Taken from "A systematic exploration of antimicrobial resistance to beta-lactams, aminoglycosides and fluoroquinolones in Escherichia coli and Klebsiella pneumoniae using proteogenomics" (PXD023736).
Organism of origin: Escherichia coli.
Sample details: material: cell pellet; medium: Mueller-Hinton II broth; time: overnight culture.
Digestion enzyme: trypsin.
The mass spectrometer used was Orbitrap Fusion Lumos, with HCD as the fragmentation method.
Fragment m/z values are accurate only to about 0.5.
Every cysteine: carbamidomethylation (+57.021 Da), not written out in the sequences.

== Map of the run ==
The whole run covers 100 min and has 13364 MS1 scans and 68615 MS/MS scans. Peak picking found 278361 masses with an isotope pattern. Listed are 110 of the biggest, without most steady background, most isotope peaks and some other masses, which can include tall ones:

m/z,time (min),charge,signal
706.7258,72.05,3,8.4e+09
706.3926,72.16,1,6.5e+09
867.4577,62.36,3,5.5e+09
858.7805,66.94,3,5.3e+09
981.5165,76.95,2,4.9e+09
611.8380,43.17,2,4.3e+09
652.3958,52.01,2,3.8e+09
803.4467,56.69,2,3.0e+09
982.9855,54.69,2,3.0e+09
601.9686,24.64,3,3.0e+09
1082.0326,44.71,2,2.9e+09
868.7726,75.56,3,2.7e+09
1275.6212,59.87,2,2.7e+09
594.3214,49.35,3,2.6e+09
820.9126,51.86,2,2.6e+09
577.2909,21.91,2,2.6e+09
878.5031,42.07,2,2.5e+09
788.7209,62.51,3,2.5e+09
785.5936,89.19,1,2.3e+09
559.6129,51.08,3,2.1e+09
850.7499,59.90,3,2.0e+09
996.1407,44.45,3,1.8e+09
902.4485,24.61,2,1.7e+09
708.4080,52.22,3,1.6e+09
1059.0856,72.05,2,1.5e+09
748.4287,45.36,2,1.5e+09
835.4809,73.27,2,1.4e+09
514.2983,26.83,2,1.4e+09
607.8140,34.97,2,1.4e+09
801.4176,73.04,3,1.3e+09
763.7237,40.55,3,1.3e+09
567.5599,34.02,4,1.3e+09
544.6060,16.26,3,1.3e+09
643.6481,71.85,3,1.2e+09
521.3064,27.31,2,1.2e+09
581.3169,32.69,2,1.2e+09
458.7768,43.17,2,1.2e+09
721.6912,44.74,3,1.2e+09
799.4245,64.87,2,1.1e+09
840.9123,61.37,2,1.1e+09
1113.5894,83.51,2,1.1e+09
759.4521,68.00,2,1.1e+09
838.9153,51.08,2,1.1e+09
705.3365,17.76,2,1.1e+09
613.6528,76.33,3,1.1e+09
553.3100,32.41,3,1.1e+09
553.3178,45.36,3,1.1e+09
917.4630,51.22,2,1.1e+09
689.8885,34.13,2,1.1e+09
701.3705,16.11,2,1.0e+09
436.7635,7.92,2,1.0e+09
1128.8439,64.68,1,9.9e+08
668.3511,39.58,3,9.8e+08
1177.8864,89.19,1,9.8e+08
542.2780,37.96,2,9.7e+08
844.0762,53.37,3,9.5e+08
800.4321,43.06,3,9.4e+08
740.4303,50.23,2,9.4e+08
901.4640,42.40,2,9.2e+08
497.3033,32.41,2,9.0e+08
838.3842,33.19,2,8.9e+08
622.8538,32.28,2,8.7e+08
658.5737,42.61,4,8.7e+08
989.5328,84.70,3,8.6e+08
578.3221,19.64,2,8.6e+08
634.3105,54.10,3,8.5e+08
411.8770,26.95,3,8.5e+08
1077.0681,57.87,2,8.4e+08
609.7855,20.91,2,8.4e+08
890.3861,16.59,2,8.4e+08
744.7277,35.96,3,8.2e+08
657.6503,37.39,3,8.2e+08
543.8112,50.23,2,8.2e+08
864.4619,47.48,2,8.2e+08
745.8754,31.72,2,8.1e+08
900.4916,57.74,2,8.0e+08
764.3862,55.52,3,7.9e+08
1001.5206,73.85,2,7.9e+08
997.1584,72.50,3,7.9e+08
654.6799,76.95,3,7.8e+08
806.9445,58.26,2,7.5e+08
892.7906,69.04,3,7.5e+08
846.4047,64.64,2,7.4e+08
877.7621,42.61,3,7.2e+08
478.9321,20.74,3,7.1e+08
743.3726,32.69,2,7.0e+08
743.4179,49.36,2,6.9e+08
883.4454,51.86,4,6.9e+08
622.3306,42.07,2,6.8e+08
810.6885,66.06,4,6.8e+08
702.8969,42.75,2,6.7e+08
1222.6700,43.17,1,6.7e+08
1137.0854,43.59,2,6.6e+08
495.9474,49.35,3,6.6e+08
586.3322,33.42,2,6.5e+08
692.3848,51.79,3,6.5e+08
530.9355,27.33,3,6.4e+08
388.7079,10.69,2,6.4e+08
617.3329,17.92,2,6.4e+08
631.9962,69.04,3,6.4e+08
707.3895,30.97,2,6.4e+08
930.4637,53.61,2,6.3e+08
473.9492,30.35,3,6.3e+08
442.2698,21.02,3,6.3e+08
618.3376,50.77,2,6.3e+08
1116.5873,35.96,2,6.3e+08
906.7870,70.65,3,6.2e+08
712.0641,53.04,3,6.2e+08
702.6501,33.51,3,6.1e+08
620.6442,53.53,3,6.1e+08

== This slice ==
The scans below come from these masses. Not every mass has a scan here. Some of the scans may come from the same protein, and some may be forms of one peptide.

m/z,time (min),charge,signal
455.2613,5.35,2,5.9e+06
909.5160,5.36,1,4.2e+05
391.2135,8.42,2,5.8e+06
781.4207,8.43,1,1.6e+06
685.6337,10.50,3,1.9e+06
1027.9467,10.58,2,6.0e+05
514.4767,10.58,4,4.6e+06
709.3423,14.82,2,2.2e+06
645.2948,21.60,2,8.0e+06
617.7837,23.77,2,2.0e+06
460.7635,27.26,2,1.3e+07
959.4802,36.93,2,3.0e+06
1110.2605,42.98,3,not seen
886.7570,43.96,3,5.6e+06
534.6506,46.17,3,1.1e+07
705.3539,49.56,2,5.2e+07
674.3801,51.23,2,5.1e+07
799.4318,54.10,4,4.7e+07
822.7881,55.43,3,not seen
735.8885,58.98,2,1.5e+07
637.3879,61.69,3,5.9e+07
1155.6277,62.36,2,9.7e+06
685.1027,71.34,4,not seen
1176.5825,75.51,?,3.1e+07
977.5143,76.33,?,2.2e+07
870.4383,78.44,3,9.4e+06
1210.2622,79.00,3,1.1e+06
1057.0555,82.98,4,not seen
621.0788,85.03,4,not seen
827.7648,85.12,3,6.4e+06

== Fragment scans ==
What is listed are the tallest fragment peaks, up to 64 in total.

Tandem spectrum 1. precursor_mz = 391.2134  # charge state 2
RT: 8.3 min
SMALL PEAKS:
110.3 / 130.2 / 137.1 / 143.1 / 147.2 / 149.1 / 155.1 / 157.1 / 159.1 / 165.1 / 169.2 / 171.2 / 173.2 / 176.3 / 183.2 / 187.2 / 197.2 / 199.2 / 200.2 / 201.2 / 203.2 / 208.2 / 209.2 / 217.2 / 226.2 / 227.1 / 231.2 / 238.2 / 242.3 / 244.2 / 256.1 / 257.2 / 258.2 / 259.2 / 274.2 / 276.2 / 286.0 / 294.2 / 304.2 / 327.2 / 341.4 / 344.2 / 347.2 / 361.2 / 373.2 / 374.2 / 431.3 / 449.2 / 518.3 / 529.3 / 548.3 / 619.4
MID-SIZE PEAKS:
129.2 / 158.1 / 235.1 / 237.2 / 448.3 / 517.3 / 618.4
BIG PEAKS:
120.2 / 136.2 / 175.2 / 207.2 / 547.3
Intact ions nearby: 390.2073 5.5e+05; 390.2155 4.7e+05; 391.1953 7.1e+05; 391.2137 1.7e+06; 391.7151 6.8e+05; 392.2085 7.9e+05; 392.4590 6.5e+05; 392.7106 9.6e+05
Marked peaks: {"175.2": "y1 +R", "274.2": "y2 +V", "361.2": "y3 +S", "448.3": "y4 +S", "547.3": "y5 +V", "618.4": "y6 +A", "235.1": "b2 +YA", "157.1": "y1-H2O", "158.1": "y1-NH3", "256.1": "y2-H2O", "257.2": "y2-NH3", "344.2": "y3-NH3", "431.3": "y4-NH3", "529.3": "y5-H2O", "217.2": "b2-H2O", "207.2": "a2", "449.2": "y4 13C", "548.3": "y5 13C", "619.4": "y6 13C"}
Sequence: YAVSSVR
Match confidence: 0.99

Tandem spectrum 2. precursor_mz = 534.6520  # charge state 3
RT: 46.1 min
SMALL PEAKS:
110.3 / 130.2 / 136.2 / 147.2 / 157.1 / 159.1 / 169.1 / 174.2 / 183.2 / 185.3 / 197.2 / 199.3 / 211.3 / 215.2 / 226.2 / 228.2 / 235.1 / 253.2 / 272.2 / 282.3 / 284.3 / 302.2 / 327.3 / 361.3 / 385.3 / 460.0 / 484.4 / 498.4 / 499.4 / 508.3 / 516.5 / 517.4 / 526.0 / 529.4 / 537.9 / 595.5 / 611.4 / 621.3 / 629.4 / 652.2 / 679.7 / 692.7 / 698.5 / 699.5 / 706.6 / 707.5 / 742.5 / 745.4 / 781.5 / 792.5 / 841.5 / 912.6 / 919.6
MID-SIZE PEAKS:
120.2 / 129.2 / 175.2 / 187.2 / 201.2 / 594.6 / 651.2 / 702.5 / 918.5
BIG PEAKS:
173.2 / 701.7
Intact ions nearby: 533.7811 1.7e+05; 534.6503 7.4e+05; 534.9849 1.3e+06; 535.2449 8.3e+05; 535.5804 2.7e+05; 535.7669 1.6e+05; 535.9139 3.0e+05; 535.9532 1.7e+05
Marked peaks: {"175.2": "y1 +R", "361.3": "y3 +GE", "508.3": "y4 +F", "621.3": "y5 +I", "918.5": "y8 +PTV", "537.9": "y9^2+ +R", "594.6": "y10^2+ +I", "651.2": "y11^2+ +I", "701.7": "y12^2+ +T", "201.2": "b2 +SL", "302.2": "b3 +T", "781.5": "b7", "157.1": "y1-H2O", "173.2": "a2", "120.2": "imm(F)", "919.6": "y8 13C"}
Sequence: SLTIIRPTVIFGER
Match confidence: 0.99

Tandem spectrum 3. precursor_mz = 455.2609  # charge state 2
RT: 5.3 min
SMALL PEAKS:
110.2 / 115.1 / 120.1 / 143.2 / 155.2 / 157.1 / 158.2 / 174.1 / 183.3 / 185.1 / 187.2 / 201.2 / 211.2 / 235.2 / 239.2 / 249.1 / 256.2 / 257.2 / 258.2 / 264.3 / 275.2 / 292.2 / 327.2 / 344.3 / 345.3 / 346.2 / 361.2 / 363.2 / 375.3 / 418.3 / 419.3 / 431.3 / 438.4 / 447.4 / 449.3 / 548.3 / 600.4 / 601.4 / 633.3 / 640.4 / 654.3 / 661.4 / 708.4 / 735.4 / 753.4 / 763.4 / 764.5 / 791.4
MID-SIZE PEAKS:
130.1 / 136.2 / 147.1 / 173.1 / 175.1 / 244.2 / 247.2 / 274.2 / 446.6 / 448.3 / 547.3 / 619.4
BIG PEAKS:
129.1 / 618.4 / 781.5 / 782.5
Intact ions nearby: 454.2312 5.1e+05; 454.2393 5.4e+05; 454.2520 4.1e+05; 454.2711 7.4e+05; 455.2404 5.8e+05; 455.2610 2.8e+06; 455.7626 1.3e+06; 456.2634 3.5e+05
Relative to scan 1, this peptide measures about 128.10 Da heavier. The peaks in common include that scan's y1, y3, y4, y5 and y6. Moved by the same mass: scan 1's b2 to 363.2 (b3 here).
Marked peaks: {"175.1": "y1 +R", "361.2": "y3 +SV", "448.3": "y4 +S", "547.3": "y5 +V", "618.4": "y6 +A", "781.5": "y7 +Y", "292.2": "b2 +KY", "363.2": "b3 +A", "735.4": "b7", "157.1": "y1-H2O", "158.2": "y1-NH3", "256.2": "y2-H2O", "257.2": "y2-NH3", "344.3": "y3-NH3", "431.3": "y4-NH3", "600.4": "y6-H2O", "601.4": "y6-NH3", "763.4": "y7-H2O", "264.3": "a2", "274.2": "y2 or b2-H2O", "446.6": "precursor-H2O^2+", "136.2": "imm(Y)", "449.3": "y4 13C", "548.3": "y5 13C", "782.5": "y7 13C"}
Sequence: KYAVSSVR
Match confidence: 0.99

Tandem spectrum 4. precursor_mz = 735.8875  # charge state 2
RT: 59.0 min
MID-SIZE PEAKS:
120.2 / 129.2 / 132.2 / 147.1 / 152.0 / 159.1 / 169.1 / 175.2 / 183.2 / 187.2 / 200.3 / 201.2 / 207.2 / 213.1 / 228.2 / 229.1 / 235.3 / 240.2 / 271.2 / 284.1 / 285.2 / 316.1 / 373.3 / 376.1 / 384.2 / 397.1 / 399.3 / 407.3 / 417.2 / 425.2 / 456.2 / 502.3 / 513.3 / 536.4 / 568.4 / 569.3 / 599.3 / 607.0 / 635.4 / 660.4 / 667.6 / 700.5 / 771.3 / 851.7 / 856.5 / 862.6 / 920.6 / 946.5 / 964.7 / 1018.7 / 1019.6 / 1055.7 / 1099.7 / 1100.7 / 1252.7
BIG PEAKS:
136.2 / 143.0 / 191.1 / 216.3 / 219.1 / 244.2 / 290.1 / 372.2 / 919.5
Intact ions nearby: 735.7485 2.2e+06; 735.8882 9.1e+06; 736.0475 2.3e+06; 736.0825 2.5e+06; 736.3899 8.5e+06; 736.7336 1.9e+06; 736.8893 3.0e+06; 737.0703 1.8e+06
Marked peaks: {"147.1": "y1 +K", "407.3": "y3 +FI", "536.4": "y4 +E", "635.4": "y5 +V", "862.6": "y7 +NI", "919.5": "y8 +G", "1018.7": "y9 +V", "1252.7": "y11 +AY", "219.1": "b2 +SM", "290.1": "b3 +A", "129.2": "y1-H2O", "191.1": "a2", "425.2": "a4", "120.2": "imm(F)", "136.2": "imm(Y)", "920.6": "y8 13C"}
Sequence: SMAYVGNIVEFIK
Match confidence: 0.99

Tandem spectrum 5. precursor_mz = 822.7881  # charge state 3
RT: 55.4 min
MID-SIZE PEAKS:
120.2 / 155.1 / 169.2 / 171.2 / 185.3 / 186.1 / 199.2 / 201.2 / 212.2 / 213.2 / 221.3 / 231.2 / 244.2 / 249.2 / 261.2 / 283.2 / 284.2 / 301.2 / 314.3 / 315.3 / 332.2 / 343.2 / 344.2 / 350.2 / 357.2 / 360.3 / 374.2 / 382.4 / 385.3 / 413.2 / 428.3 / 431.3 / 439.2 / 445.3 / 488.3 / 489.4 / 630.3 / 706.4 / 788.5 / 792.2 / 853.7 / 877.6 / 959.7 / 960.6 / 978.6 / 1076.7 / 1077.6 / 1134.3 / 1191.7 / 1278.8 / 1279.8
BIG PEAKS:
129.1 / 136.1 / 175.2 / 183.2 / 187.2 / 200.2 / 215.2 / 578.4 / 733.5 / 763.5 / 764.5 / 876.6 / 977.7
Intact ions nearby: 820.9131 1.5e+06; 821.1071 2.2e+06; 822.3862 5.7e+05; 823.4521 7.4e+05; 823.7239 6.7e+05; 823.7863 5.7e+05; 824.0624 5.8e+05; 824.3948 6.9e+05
Marked peaks: {"175.2": "y1 +R", "360.3": "y3 +GK", "431.3": "y4 +A", "578.4": "y5 +F", "706.4": "y6 +Q", "763.5": "y7 +G", "382.4": "y7^2+", "876.6": "y8 +L", "977.7": "y9 +T", "489.4": "y9^2+", "1076.7": "y10 +V", "1191.7": "y11 +D", "1278.8": "y12 +S", "853.7": "y16^2+", "1134.3": "y21^2+", "200.2": "b2 +AQ", "301.2": "b3 +T", "343.2": "y3-NH3", "183.2": "b2-NH3", "283.2": "b3-H2O", "284.2": "b3-NH3", "733.5": "a7", "959.7": "y18^2+ or y9-H2O", "120.2": "imm(F)", "764.5": "y7 13C", "877.6": "y8 13C", "978.6": "y9 13C", "1077.6": "y10 13C", "1279.8": "y12 13C"}
Sequence: AQTFTLVAKDLSDVTLGQFAGKR
Match confidence: 0.90

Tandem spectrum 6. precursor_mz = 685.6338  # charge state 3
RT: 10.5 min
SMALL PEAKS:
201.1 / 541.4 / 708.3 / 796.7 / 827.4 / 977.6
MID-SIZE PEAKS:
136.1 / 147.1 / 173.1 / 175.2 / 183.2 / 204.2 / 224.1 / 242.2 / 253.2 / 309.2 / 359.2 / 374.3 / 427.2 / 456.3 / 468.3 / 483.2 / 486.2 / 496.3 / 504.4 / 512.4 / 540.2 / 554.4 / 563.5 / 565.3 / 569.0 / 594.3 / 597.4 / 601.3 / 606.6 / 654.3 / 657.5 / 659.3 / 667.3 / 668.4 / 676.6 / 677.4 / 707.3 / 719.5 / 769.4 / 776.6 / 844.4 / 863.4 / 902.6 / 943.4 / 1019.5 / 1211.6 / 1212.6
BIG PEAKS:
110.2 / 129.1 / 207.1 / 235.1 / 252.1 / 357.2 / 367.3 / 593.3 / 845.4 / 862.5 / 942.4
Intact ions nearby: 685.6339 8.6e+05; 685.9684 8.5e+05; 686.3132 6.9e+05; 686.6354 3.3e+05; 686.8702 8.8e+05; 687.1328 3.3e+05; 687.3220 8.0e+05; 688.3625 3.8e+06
Marked peaks: {"147.1": "y1 +K", "204.2": "y2 +G", "367.3": "y3 +Y", "504.4": "y4 +H", "862.5": "y7 +PFN", "977.6": "y8 +D", "1211.6": "y10 +PH", "606.6": "y10^2+", "796.7": "y13^2+ +ENH", "902.6": "y15^2+ +PD", "252.1": "b2 +HN", "175.2": "b3^2+ +P", "593.3": "b5 +DE", "707.3": "b6 +N", "844.4": "b7 +H", "719.5": "b12^2+", "776.6": "b13^2+ +N", "129.1": "y1-H2O", "235.1": "b2-NH3", "827.4": "b7-NH3", "224.1": "a2", "565.3": "a5", "597.4": "b10^2+ or y10-H2O^2+", "110.2": "imm(H)", "136.1": "imm(Y)", "594.3": "b5 13C", "863.4": "y7 13C", "1212.6": "y10 13C"}
Sequence: HNPDENHPHDPFNHYGK
Match confidence: 0.99

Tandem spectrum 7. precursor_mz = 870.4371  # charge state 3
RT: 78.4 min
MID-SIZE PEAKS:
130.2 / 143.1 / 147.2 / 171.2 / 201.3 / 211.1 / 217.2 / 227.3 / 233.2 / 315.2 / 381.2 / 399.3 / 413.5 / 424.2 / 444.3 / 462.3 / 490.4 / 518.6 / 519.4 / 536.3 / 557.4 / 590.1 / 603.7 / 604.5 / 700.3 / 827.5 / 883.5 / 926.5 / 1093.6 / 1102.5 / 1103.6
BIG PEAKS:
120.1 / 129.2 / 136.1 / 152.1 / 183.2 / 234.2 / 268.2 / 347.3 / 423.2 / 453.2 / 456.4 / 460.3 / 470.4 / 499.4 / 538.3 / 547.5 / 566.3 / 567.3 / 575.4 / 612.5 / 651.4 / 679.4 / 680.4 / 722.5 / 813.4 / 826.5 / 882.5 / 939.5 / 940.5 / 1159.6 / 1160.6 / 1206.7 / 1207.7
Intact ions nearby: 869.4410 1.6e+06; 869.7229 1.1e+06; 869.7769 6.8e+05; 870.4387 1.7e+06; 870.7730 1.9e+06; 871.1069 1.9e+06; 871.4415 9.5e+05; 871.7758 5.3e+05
Marked peaks: {"147.2": "y1 +K", "234.2": "y2 +S", "347.3": "y3 +L", "460.3": "y4 +I", "575.4": "y5 +D", "722.5": "y6 +F", "882.5": "y7 +C", "1102.5": "y9 +GY", "1159.6": "y10 +G", "211.1": "b2 +IP", "566.3": "b5 +SMH", "679.4": "b6 +L", "939.5": "b8 +PY", "470.4": "b8^2+", "1206.7": "b11 +PLG", "603.7": "b11^2+", "129.2": "y1-H2O", "217.2": "y2-NH3", "557.4": "y5-H2O", "183.2": "a2", "120.1": "imm(F)", "136.1": "imm(Y)", "567.3": "b5 13C", "680.4": "b6 13C", "883.5": "y7 13C", "940.5": "b8 13C", "1103.6": "y9 13C", "1160.6": "y10 13C", "1207.7": "b11 13C"}
Sequence: IPSMHLPYPLGMLGGYCFDILSK
Match confidence: 0.99

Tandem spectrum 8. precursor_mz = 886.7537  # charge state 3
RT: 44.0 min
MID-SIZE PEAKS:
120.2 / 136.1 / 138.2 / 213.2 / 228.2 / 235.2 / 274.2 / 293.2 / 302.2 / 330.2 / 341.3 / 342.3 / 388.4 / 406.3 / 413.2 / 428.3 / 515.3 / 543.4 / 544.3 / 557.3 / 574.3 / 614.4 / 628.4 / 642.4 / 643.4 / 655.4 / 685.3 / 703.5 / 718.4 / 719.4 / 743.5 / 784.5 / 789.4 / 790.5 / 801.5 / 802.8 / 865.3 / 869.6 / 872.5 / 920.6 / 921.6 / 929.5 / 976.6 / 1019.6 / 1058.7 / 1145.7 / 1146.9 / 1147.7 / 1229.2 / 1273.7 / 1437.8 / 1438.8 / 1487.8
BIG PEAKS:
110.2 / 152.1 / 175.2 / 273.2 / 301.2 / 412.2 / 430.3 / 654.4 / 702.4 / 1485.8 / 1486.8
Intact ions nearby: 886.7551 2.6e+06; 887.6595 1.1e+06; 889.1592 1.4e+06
Marked peaks: none
Sequence: none found

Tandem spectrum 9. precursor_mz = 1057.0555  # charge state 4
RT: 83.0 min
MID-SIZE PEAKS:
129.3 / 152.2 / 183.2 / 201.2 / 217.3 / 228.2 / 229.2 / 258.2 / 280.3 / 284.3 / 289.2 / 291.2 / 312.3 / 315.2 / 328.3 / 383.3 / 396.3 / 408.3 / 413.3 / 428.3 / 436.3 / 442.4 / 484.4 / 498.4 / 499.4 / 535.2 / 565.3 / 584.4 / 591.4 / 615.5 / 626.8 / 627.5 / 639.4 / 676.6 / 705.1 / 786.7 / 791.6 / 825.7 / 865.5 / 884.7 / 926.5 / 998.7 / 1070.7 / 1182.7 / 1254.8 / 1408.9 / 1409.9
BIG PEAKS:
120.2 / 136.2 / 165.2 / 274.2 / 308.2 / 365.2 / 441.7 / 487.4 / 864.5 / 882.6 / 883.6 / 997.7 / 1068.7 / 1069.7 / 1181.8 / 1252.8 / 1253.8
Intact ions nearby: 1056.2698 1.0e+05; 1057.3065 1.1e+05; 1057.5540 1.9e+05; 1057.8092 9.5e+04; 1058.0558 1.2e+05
Marked peaks: {"487.4": "y5", "615.5": "y6 +K", "825.7": "y8 +PL", "882.6": "y9 +G", "441.7": "y9^2+", "997.7": "y10 +D", "499.4": "y10^2+", "1068.7": "y11 +A", "535.2": "y11^2+", "1181.8": "y12 +I", "591.4": "y12^2+", "1252.8": "y13 +A", "676.6": "y14^2+ +V", "1408.9": "y15 +G", "705.1": "y15^2+", "786.7": "y16^2+ +Y", "365.2": "b3 +FCG", "183.2": "b3^2+", "436.3": "b4 +A", "565.3": "b5 +E", "228.2": "y2-H2O", "229.2": "y2-NH3", "864.5": "y9-H2O", "280.3": "a2", "308.2": "b2 or y6^2+", "413.3": "y4-NH3 or y8^2+", "120.2": "imm(F)", "136.2": "imm(Y)", "865.5": "y9-H2O 13C", "883.6": "y9 13C", "998.7": "y10 13C", "1069.7": "y11 13C", "1182.7": "y12 13C", "1253.8": "y13 13C", "1409.9": "y15 13C"}
Sequence: FCGAEGLNNVITLSTFRNAEFLQAYGVAIADGPLKGLAAR
Match confidence: 0.90

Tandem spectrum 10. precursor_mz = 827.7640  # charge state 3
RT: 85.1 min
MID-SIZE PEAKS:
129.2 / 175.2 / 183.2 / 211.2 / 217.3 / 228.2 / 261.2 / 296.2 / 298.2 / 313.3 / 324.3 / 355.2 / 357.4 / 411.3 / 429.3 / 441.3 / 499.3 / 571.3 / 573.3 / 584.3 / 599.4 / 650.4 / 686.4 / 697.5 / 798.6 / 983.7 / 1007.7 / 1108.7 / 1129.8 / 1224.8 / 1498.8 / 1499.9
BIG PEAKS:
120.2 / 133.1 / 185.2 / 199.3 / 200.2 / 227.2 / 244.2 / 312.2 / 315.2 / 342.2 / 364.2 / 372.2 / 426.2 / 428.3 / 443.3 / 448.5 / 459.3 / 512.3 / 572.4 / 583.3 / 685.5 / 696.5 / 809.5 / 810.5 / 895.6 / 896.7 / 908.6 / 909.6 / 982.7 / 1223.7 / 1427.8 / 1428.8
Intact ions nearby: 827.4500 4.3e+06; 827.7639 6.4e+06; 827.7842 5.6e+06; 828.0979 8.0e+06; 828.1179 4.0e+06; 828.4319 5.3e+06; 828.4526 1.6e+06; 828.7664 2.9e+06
Marked peaks: {"175.2": "y1 +R", "312.2": "y2 +H", "441.3": "y3 +E", "512.3": "y4 +A", "583.3": "y5 +A", "696.5": "y6 +L", "809.5": "y7 +L", "908.6": "y8 +V", "1007.7": "y9 +V", "1108.7": "y10 +T", "1223.7": "y11 +D", "1427.8": "y13 +GF", "1498.8": "y14 +A", "244.2": "b2 +DQ", "372.2": "b3 +Q", "443.3": "b4 +A", "355.2": "b3-NH3", "426.2": "b4-NH3", "120.2": "imm(F)", "584.3": "y5 13C", "697.5": "y6 13C", "810.5": "y7 13C", "909.6": "y8 13C", "1224.8": "y11 13C", "1428.8": "y13 13C", "1499.9": "y14 13C"}
Sequence: DQQALDQALAGFDTVVLLAAEHR
Match confidence: 0.99

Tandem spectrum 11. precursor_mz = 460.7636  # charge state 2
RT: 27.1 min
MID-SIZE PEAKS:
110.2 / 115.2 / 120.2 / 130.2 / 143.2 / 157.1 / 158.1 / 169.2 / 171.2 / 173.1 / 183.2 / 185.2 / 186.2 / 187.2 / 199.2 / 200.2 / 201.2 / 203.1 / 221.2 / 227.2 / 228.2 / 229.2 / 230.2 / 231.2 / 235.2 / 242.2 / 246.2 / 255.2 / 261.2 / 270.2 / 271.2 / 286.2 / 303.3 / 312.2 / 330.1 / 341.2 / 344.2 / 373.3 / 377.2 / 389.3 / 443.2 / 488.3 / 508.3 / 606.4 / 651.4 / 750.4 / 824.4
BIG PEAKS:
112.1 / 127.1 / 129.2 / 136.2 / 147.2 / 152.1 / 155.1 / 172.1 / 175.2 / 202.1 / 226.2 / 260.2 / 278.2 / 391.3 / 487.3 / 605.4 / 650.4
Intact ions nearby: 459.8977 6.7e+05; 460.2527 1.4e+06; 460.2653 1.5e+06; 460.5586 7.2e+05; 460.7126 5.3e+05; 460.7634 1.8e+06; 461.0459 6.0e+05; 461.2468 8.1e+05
Marked peaks: {"147.2": "y1 +K", "260.2": "y2 +L", "373.3": "y3 +L", "487.3": "y4 +N", "650.4": "y5 +Y", "172.1": "b2 +GN", "271.2": "b3 +V", "129.2": "y1-H2O", "242.2": "y2-H2O", "155.1": "b2-NH3", "136.2": "imm(Y)"}
Sequence: GNVYNLLK
Match confidence: 0.99

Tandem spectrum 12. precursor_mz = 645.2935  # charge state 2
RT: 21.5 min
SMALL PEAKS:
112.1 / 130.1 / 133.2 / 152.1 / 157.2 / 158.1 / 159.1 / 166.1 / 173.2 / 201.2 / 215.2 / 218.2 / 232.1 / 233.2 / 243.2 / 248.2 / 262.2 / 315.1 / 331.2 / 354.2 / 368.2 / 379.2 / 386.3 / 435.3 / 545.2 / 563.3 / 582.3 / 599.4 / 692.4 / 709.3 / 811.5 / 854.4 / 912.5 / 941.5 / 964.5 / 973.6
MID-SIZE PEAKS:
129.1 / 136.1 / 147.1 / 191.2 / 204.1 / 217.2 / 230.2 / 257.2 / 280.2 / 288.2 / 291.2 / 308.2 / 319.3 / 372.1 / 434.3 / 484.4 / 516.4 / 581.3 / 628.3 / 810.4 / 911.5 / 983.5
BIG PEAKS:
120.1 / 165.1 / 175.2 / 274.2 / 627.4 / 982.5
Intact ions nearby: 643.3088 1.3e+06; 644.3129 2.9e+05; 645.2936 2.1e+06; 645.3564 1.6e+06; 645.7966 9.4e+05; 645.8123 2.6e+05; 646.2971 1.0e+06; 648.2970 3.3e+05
Marked peaks: {"147.1": "y1 +K", "248.2": "y2 +T", "319.3": "y3 +A", "434.3": "y4 +D", "581.3": "y5 +F", "810.4": "y7 +TQ", "911.5": "y8 +T", "982.5": "y9 +A", "308.2": "b2 +FC", "379.2": "b3 +A", "129.1": "y1-H2O", "230.2": "y2-H2O", "964.5": "y9-H2O", "280.2": "a2", "291.2": "y5^2+ or b2-NH3", "709.3": "y6 or b6", "582.3": "y5 13C", "811.5": "y7 13C", "912.5": "y8 13C", "983.5": "y9 13C"}
Sequence: FCATTQFDATK
Match confidence: 0.99

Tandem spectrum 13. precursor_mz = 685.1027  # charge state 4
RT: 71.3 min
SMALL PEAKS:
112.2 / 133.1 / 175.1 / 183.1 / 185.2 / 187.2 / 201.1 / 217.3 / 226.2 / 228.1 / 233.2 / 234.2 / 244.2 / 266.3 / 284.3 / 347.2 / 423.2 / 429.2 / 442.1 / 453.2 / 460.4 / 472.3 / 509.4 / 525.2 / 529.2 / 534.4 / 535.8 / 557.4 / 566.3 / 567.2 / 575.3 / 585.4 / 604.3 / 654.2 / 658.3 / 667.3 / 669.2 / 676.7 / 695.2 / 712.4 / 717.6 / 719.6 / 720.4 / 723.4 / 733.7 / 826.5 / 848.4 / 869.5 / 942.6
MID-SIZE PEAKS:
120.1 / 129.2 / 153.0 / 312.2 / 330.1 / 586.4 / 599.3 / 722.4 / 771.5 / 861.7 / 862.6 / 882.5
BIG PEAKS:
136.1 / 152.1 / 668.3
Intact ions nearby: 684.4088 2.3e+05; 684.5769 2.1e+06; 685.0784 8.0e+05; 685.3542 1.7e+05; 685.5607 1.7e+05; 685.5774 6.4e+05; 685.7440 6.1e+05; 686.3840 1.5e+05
Compared with scan 7, this peptide measures about 128.09 Da heavier. The peaks in common include scan 7's y2, y3, y4, y5, y6 and y7. Shifted by that mass, divided by the ion's charge: scan 7's b8^2+ to 534.4 (b9^2+ here).
Marked peaks: {"234.2": "y2 +SK", "347.2": "y3 +L", "460.4": "y4 +I", "575.3": "y5 +D", "722.4": "y6 +F", "882.5": "y7 +C", "771.5": "y20^3+", "534.4": "b9^2+", "668.3": "b12^2+ +PLG", "733.7": "b13^2+ +M", "129.2": "y1-H2O", "330.1": "y3-NH3", "557.4": "b5 or y5-H2O", "120.1": "imm(F)", "136.1": "imm(Y)", "723.4": "y6 13C"}
Sequence: KIPSMHLPYPLGMLGGYCFDILSK
Match confidence: 0.98

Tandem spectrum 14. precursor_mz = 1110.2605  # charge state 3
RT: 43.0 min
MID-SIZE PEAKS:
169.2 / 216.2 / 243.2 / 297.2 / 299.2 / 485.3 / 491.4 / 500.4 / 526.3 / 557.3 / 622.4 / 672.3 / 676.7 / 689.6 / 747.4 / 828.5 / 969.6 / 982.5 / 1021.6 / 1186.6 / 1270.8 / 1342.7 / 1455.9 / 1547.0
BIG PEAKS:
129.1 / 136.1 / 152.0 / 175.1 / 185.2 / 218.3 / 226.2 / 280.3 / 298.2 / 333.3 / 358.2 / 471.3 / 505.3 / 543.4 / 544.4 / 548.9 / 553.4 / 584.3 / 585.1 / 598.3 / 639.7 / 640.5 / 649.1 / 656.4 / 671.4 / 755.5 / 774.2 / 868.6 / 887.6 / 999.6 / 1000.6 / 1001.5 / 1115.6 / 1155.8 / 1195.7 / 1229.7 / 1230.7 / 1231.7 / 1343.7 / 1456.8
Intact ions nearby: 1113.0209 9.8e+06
Marked peaks: {"218.3": "y2 +AK", "1547.0": "y15", "774.2": "y15^2+", "216.2": "b2 +SQ", "553.4": "b5 +TVH", "828.5": "b7 +FQ", "999.6": "b9 +GN", "500.4": "b9^2+", "548.9": "b10^2+ +P", "1195.7": "b11 +V", "598.3": "b11^2+", "649.1": "b12^2+ +T", "129.1": "y1-H2O", "982.5": "b9-NH3", "491.4": "b9-H2O^2+", "1000.6": "b9 13C"}
Sequence: SQTVHFQGNPVTVANSIPQAGSKAQTFTLVAK via the M+2 peak
Match confidence: 0.85
Other possibilities: SQTVHFQGNPVTVAN[Deamidated]SIPQAGSKAQTFTLVAK via the M+1 peak (0.05)

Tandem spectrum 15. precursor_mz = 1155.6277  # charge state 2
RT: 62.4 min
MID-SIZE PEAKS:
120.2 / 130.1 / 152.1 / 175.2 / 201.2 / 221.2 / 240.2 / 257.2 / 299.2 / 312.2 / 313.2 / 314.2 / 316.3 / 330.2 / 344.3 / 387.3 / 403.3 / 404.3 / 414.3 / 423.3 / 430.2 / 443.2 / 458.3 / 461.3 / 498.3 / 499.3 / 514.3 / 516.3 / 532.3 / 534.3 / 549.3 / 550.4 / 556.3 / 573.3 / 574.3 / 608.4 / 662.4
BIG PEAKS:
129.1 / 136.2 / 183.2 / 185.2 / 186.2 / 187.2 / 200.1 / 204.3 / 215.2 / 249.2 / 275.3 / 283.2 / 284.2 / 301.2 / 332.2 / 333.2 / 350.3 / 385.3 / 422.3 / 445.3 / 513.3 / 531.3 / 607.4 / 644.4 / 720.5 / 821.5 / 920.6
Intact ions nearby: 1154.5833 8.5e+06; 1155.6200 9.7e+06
Relative to scan 5, the neutral mass is about 156.10 Da lighter. Recurring here: scan 5's b2 and b3. Moved by the same mass: that scan's y3 to 204.3 (y2 here), y4 to 275.3 (y3 here), y5 to 422.3 (y4 here), y6 to 550.4 (y5 here), y7 to 607.4 (y6 here).
Marked peaks: {"204.3": "y2 +GK", "275.3": "y3 +A", "422.3": "y4 +F", "550.4": "y5 +Q", "607.4": "y6 +G", "720.5": "y7 +L", "821.5": "y8 +T", "920.6": "y9 +V", "200.1": "b2 +AQ", "301.2": "b3 +T", "549.3": "b5 +FT", "662.4": "b6 +L", "129.1": "y1-H2O", "186.2": "y2-H2O", "257.2": "y3-H2O", "183.2": "b2-NH3", "283.2": "b3-H2O", "430.2": "b4-H2O", "531.3": "b5-H2O", "644.4": "b6-H2O", "120.2": "imm(F)", "423.3": "y4 13C", "608.4": "y6 13C"}
Sequence: AQTFTLVAKDLSDVTLGQFAGK
Match confidence: 0.90

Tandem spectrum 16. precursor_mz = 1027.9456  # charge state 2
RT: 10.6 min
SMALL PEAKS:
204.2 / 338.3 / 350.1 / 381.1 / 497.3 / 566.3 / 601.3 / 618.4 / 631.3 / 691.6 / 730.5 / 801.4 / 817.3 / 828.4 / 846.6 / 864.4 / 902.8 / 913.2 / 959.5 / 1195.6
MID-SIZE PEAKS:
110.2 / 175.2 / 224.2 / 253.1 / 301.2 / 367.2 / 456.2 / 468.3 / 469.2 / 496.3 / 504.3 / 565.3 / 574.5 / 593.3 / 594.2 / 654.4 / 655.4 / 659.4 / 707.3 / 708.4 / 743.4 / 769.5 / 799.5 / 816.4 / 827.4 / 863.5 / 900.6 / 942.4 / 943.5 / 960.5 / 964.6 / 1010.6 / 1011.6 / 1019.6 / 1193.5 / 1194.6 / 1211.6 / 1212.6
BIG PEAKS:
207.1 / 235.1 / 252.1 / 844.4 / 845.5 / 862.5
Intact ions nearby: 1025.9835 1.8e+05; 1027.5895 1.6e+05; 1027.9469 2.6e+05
Same neutral mass as scan 6, at another charge and at about the same time. The peaks in common include that scan's b2, b5, b6, y2, y3, y4, y7 and y10.
Marked peaks: {"204.2": "y2 +GK", "367.2": "y3 +Y", "504.3": "y4 +H", "618.4": "y5 +N", "862.5": "y7 +PF", "1211.6": "y10 +PHD", "252.1": "b2 +HN", "593.3": "b5 +PDE", "707.3": "b6 +N", "1193.5": "b10", "350.1": "y3-NH3", "601.3": "y5-NH3", "235.1": "b2-NH3", "827.4": "b7-NH3", "224.2": "a2", "565.3": "a5", "816.4": "a7", "844.4": "b7 or y7-H2O", "594.2": "b5 13C", "828.4": "b7-NH3 13C", "863.5": "y7 13C", "1212.6": "y10 13C"}
Sequence: HNPDENHPHDPFNHYGK
Match confidence: 0.99

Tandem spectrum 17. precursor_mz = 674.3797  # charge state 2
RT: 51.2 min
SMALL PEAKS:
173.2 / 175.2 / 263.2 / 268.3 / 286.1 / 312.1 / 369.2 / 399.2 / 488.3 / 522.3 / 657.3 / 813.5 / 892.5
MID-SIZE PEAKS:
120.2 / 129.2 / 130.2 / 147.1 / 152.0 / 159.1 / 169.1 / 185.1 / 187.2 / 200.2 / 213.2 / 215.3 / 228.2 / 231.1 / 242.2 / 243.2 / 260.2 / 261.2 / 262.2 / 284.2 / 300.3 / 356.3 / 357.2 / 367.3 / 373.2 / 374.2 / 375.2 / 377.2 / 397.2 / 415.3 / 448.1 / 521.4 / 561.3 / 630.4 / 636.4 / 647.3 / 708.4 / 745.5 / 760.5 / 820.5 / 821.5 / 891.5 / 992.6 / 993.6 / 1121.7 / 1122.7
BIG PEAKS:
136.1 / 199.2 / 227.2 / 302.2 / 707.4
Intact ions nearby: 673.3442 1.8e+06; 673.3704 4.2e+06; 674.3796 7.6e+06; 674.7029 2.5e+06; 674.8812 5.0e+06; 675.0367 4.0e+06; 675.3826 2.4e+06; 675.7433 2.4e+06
Marked peaks: {"147.1": "y1 +K", "260.2": "y2 +I", "374.2": "y3 +N", "521.4": "y4 +F", "636.4": "y5 +D", "707.4": "y6 +A", "820.5": "y7 +I", "891.5": "y8 +A", "992.6": "y9 +T", "1121.7": "y10 +E", "561.3": "y10^2+", "227.2": "b2 +LL", "356.3": "b3 +E", "129.2": "y1-H2O", "242.2": "y2-H2O", "243.2": "y2-NH3", "357.2": "y3-NH3", "199.2": "a2", "120.2": "imm(F)", "522.3": "y4 13C", "708.4": "y6 13C", "821.5": "y7 13C", "892.5": "y8 13C", "1122.7": "y10 13C"}
Sequence: LLETAIADFNIK
Match confidence: 0.99

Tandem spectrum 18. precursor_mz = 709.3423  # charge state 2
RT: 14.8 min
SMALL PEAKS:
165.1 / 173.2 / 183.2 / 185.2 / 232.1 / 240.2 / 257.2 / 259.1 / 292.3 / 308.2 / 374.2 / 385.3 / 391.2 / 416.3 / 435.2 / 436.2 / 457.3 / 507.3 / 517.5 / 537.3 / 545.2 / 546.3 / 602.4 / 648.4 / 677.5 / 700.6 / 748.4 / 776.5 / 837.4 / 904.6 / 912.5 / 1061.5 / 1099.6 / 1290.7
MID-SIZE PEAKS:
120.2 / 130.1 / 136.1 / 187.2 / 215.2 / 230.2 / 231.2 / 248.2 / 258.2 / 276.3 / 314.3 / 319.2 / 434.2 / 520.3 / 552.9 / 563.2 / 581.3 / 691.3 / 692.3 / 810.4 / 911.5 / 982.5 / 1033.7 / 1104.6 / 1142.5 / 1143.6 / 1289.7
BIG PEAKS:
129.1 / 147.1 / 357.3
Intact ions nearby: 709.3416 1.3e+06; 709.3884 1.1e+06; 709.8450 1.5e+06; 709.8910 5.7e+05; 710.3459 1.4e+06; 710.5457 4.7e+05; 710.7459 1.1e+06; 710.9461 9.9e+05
Relative to scan 12, the neutral mass is about 128.10 Da heavier. Shared peaks include scan 12's y1, y3, y4, y5, y7, y8 and y9. Shifted by that mass: scan 12's b2 to 436.2 (b3 here), b3 to 507.3 (b4 here).
Marked peaks: {"147.1": "y1 +K", "319.2": "y3 +AT", "434.2": "y4 +D", "581.3": "y5 +F", "810.4": "y7 +TQ", "911.5": "y8 +T", "982.5": "y9 +A", "1142.5": "y10 +C", "1289.7": "y11 +F", "276.3": "b2 +KF", "436.2": "b3 +C", "507.3": "b4 +A", "837.4": "b7 +TTQ", "1099.6": "b9 +FD", "129.1": "y1-H2O", "230.2": "y2-H2O", "231.2": "y2-NH3", "416.3": "y4-H2O", "258.2": "b2-H2O", "692.3": "b6-NH3", "248.2": "y2 or a2", "691.3": "b6-H2O or y6-H2O", "700.6": "precursor-H2O^2+", "120.2": "imm(F)", "435.2": "y4 13C", "912.5": "y8 13C", "1143.6": "y10 13C", "1290.7": "y11 13C"}
Sequence: KFCATTQFDATK
Match confidence: 0.99

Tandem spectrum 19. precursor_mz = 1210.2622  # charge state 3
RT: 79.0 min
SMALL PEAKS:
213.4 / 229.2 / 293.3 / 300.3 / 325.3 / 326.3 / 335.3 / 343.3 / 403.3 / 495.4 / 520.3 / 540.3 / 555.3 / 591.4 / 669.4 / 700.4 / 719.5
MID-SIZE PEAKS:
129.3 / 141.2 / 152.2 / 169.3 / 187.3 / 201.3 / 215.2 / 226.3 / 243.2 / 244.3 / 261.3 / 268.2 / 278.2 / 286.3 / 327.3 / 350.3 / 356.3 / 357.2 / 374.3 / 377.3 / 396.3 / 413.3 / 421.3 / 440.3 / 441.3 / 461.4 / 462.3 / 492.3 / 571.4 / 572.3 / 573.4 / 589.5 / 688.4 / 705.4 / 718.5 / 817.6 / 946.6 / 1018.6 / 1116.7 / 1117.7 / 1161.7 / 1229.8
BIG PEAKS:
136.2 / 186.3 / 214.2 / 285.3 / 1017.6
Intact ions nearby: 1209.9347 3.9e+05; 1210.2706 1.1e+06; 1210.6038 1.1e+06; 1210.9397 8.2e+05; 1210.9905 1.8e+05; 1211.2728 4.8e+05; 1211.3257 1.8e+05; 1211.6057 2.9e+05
Marked peaks: {"261.3": "y2 +NK", "374.3": "y3 +L", "461.4": "y4 +S", "589.5": "y5 +Q", "718.5": "y6 +E", "817.6": "y7 +V", "946.6": "y8 +E", "1017.6": "y9 +A", "1116.7": "y10 +V", "1229.8": "y11 +L", "214.2": "b2 +NV", "285.3": "b3 +A", "356.3": "b4 +A", "413.3": "b5 +G", "705.4": "b7 +YE", "243.2": "y2-H2O", "244.3": "y2-NH3", "700.4": "y6-H2O", "268.2": "b3-NH3", "396.3": "b5-NH3", "688.4": "b7-NH3", "186.3": "a2", "136.2": "imm(Y)", "462.3": "y4 13C", "719.5": "y6 13C", "1018.6": "y9 13C", "1117.7": "y10 13C"}
Sequence: NVAAGYEVYNYVDKPDLNMNQLVAEVEQSLNK via the M+1 peak
Match confidence: 0.80

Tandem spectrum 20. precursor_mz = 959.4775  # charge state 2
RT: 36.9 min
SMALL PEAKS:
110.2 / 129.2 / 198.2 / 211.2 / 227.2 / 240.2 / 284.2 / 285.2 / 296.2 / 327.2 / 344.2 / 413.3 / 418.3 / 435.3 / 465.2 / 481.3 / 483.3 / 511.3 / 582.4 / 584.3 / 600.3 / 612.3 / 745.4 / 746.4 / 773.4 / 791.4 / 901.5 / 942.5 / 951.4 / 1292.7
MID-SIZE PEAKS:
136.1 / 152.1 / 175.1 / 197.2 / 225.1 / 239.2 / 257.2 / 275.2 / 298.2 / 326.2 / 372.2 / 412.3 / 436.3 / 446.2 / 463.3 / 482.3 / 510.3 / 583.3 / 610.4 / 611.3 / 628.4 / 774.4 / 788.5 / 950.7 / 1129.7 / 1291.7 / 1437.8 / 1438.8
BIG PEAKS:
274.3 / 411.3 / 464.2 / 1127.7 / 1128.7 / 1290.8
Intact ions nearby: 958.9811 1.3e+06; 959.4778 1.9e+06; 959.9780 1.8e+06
Marked peaks: {"175.1": "y1 +R", "274.3": "y2 +V", "446.2": "y4 +GD", "788.5": "y7 +TQI", "901.5": "y8 +I", "1127.7": "y10 +PE", "1290.8": "y11 +Y", "1437.8": "y12 +F", "344.2": "b3 +QQS", "481.3": "b4 +H", "628.4": "b5 +F", "791.4": "b6 +Y", "372.2": "y3-NH3", "239.2": "b2-H2O", "326.2": "b3-H2O", "463.3": "b4-H2O", "464.2": "b4-NH3", "610.4": "b5-H2O", "611.3": "b5-NH3", "773.4": "b6-H2O", "774.4": "b6-NH3", "600.3": "a5", "257.2": "b2 or y2-NH3", "950.7": "precursor-H2O^2+", "110.2": "imm(H)", "136.1": "imm(Y)", "465.2": "b4-NH3 13C", "612.3": "b5-NH3 13C", "1128.7": "y10 13C", "1291.7": "y11 13C", "1438.8": "y12 13C"}
Sequence: QQSHFYPEITQIGDVR
Match confidence: 0.99

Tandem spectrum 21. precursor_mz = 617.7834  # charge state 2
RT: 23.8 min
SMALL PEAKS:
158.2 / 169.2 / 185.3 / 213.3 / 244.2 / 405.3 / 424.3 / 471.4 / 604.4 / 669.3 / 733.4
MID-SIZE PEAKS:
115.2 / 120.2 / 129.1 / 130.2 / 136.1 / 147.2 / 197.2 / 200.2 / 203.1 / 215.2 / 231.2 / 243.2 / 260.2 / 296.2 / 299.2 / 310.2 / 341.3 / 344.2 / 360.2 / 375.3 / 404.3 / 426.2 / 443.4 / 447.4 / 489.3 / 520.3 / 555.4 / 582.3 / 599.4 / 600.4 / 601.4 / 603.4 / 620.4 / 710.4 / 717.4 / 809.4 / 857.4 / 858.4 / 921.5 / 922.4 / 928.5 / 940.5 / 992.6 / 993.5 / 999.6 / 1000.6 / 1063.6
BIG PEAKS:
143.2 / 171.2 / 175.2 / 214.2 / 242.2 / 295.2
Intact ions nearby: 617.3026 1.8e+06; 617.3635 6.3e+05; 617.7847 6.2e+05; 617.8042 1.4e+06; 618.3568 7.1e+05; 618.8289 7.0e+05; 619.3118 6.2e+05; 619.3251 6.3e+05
Marked peaks: {"147.2": "y1 +K", "310.2": "y2 +Y", "424.3": "y3 +N", "809.4": "y8", "940.5": "y9 +M", "295.2": "b2 +FM[Oxidation]", "426.2": "b3 +M", "129.1": "y1-H2O", "582.3": "y5 or b5", "710.4": "y7 or b7", "136.1": "imm(Y)"}
Sequence: FM[Oxidation]MVGAGTNYK
Match confidence: 0.90

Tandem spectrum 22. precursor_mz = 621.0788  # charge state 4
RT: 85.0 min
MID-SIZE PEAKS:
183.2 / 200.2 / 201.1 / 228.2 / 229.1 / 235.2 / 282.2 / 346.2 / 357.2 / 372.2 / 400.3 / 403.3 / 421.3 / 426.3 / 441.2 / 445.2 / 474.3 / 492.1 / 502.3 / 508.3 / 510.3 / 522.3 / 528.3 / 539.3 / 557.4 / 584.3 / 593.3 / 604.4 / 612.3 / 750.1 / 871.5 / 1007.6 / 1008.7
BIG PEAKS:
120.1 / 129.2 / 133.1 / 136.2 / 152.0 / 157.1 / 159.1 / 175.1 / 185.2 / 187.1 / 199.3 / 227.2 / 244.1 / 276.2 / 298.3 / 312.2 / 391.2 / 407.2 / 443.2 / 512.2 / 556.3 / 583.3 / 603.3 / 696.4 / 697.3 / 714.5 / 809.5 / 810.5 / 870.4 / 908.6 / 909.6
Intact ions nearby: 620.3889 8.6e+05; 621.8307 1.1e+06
Same neutral mass as scan 10, at another charge and at about the same time. Shared peaks include that scan's y2, y3, y4, y5, y6, y7, y8 and y9.
Marked peaks: {"175.1": "y1 +R", "312.2": "y2 +H", "441.2": "y3 +E", "512.2": "y4 +A", "583.3": "y5 +A", "696.4": "y6 +L", "809.5": "y7 +L", "908.6": "y8 +V", "1007.6": "y9 +V", "612.3": "y11^2+ +DT", "714.5": "y13^2+ +GF", "750.1": "y14^2+ +A", "244.1": "b2 +DQ", "372.2": "b3 +Q", "443.2": "b4 +A", "870.4": "b8", "157.1": "y1-H2O", "426.3": "b4-NH3", "539.3": "b5-NH3", "556.3": "b5 or b11^2+", "120.1": "imm(F)", "584.3": "y5 13C", "697.3": "y6 13C", "810.5": "y7 13C", "871.5": "b8 13C", "909.6": "y8 13C", "1008.7": "y9 13C"}
Sequence: DQQALDQALAGFDTVVLLAAEHR
Match confidence: 0.90

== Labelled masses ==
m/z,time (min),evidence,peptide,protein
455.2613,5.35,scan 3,KYAVSSVR,gnu
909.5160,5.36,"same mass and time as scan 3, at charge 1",KYAVSSVR,gnu
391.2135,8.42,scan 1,YAVSSVR,gnu
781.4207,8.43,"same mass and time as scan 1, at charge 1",YAVSSVR,gnu
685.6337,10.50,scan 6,HNPDENHPHDPFNHYGK,gnu
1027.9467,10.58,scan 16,HNPDENHPHDPFNHYGK,gnu
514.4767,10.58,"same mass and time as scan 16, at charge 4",HNPDENHPHDPFNHYGK,gnu
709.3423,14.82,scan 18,KFCATTQFDATK,gnu
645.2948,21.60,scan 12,FCATTQFDATK,gnu
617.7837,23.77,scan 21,FM[Oxidation]MVGAGTNYK,gnu
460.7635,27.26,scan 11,GNVYNLLK,gnu
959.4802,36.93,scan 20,QQSHFYPEITQIGDVR,gnu
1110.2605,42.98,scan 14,SQTVHFQGNPVTVANSIPQAGSKAQTFTLVAK via the M+2 peak,tpx
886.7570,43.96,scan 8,no label,-
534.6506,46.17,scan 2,SLTIIRPTVIFGER,gnu
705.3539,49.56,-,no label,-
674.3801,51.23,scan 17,LLETAIADFNIK,gnu
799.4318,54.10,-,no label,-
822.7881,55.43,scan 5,AQTFTLVAKDLSDVTLGQFAGKR,tpx
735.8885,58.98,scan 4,SMAYVGNIVEFIK,gnu
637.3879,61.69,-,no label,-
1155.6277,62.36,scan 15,AQTFTLVAKDLSDVTLGQFAGK,tpx
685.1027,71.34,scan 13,KIPSMHLPYPLGMLGGYCFDILSK,gnu
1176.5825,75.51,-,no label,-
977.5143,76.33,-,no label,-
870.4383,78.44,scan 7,IPSMHLPYPLGMLGGYCFDILSK,gnu
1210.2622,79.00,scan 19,NVAAGYEVYNYVDKPDLNMNQLVAEVEQSLNK via the M+1 peak (uncertain),"gnu, if the peptide is right"
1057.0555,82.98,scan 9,FCGAEGLNNVITLSTFRNAEFLQAYGVAIADGPLKGLAAR,tpx
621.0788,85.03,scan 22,DQQALDQALAGFDTVVLLAAEHR,gnu
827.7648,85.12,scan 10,DQQALDQALAGFDTVVLLAAEHR,gnu

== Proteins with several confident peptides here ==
- Scans 1, 2, 3, 4, 6, 7, 10, 11, 12, 13, 16, 17, 18, 20, 21 and 22: 14 peptides of N-acetyl-alpha-D-glucosaminyl-diphospho-ditrans,octacis-undecaprenol 4-epimerase (gnu, Q8X7P7). These scans cover residues 18-29, 34-72, 118-134, 155-168, 171-178, 185-208, 245-268, 273-280 and 283-294 of its 331 residues. Scan 19 may belong here too.
- Scans 5, 9, 14 and 15: 4 peptides of Thiol peroxidase (tpx, P0A864). These scans cover residues 2-47 and 94-133 of its 168 residues.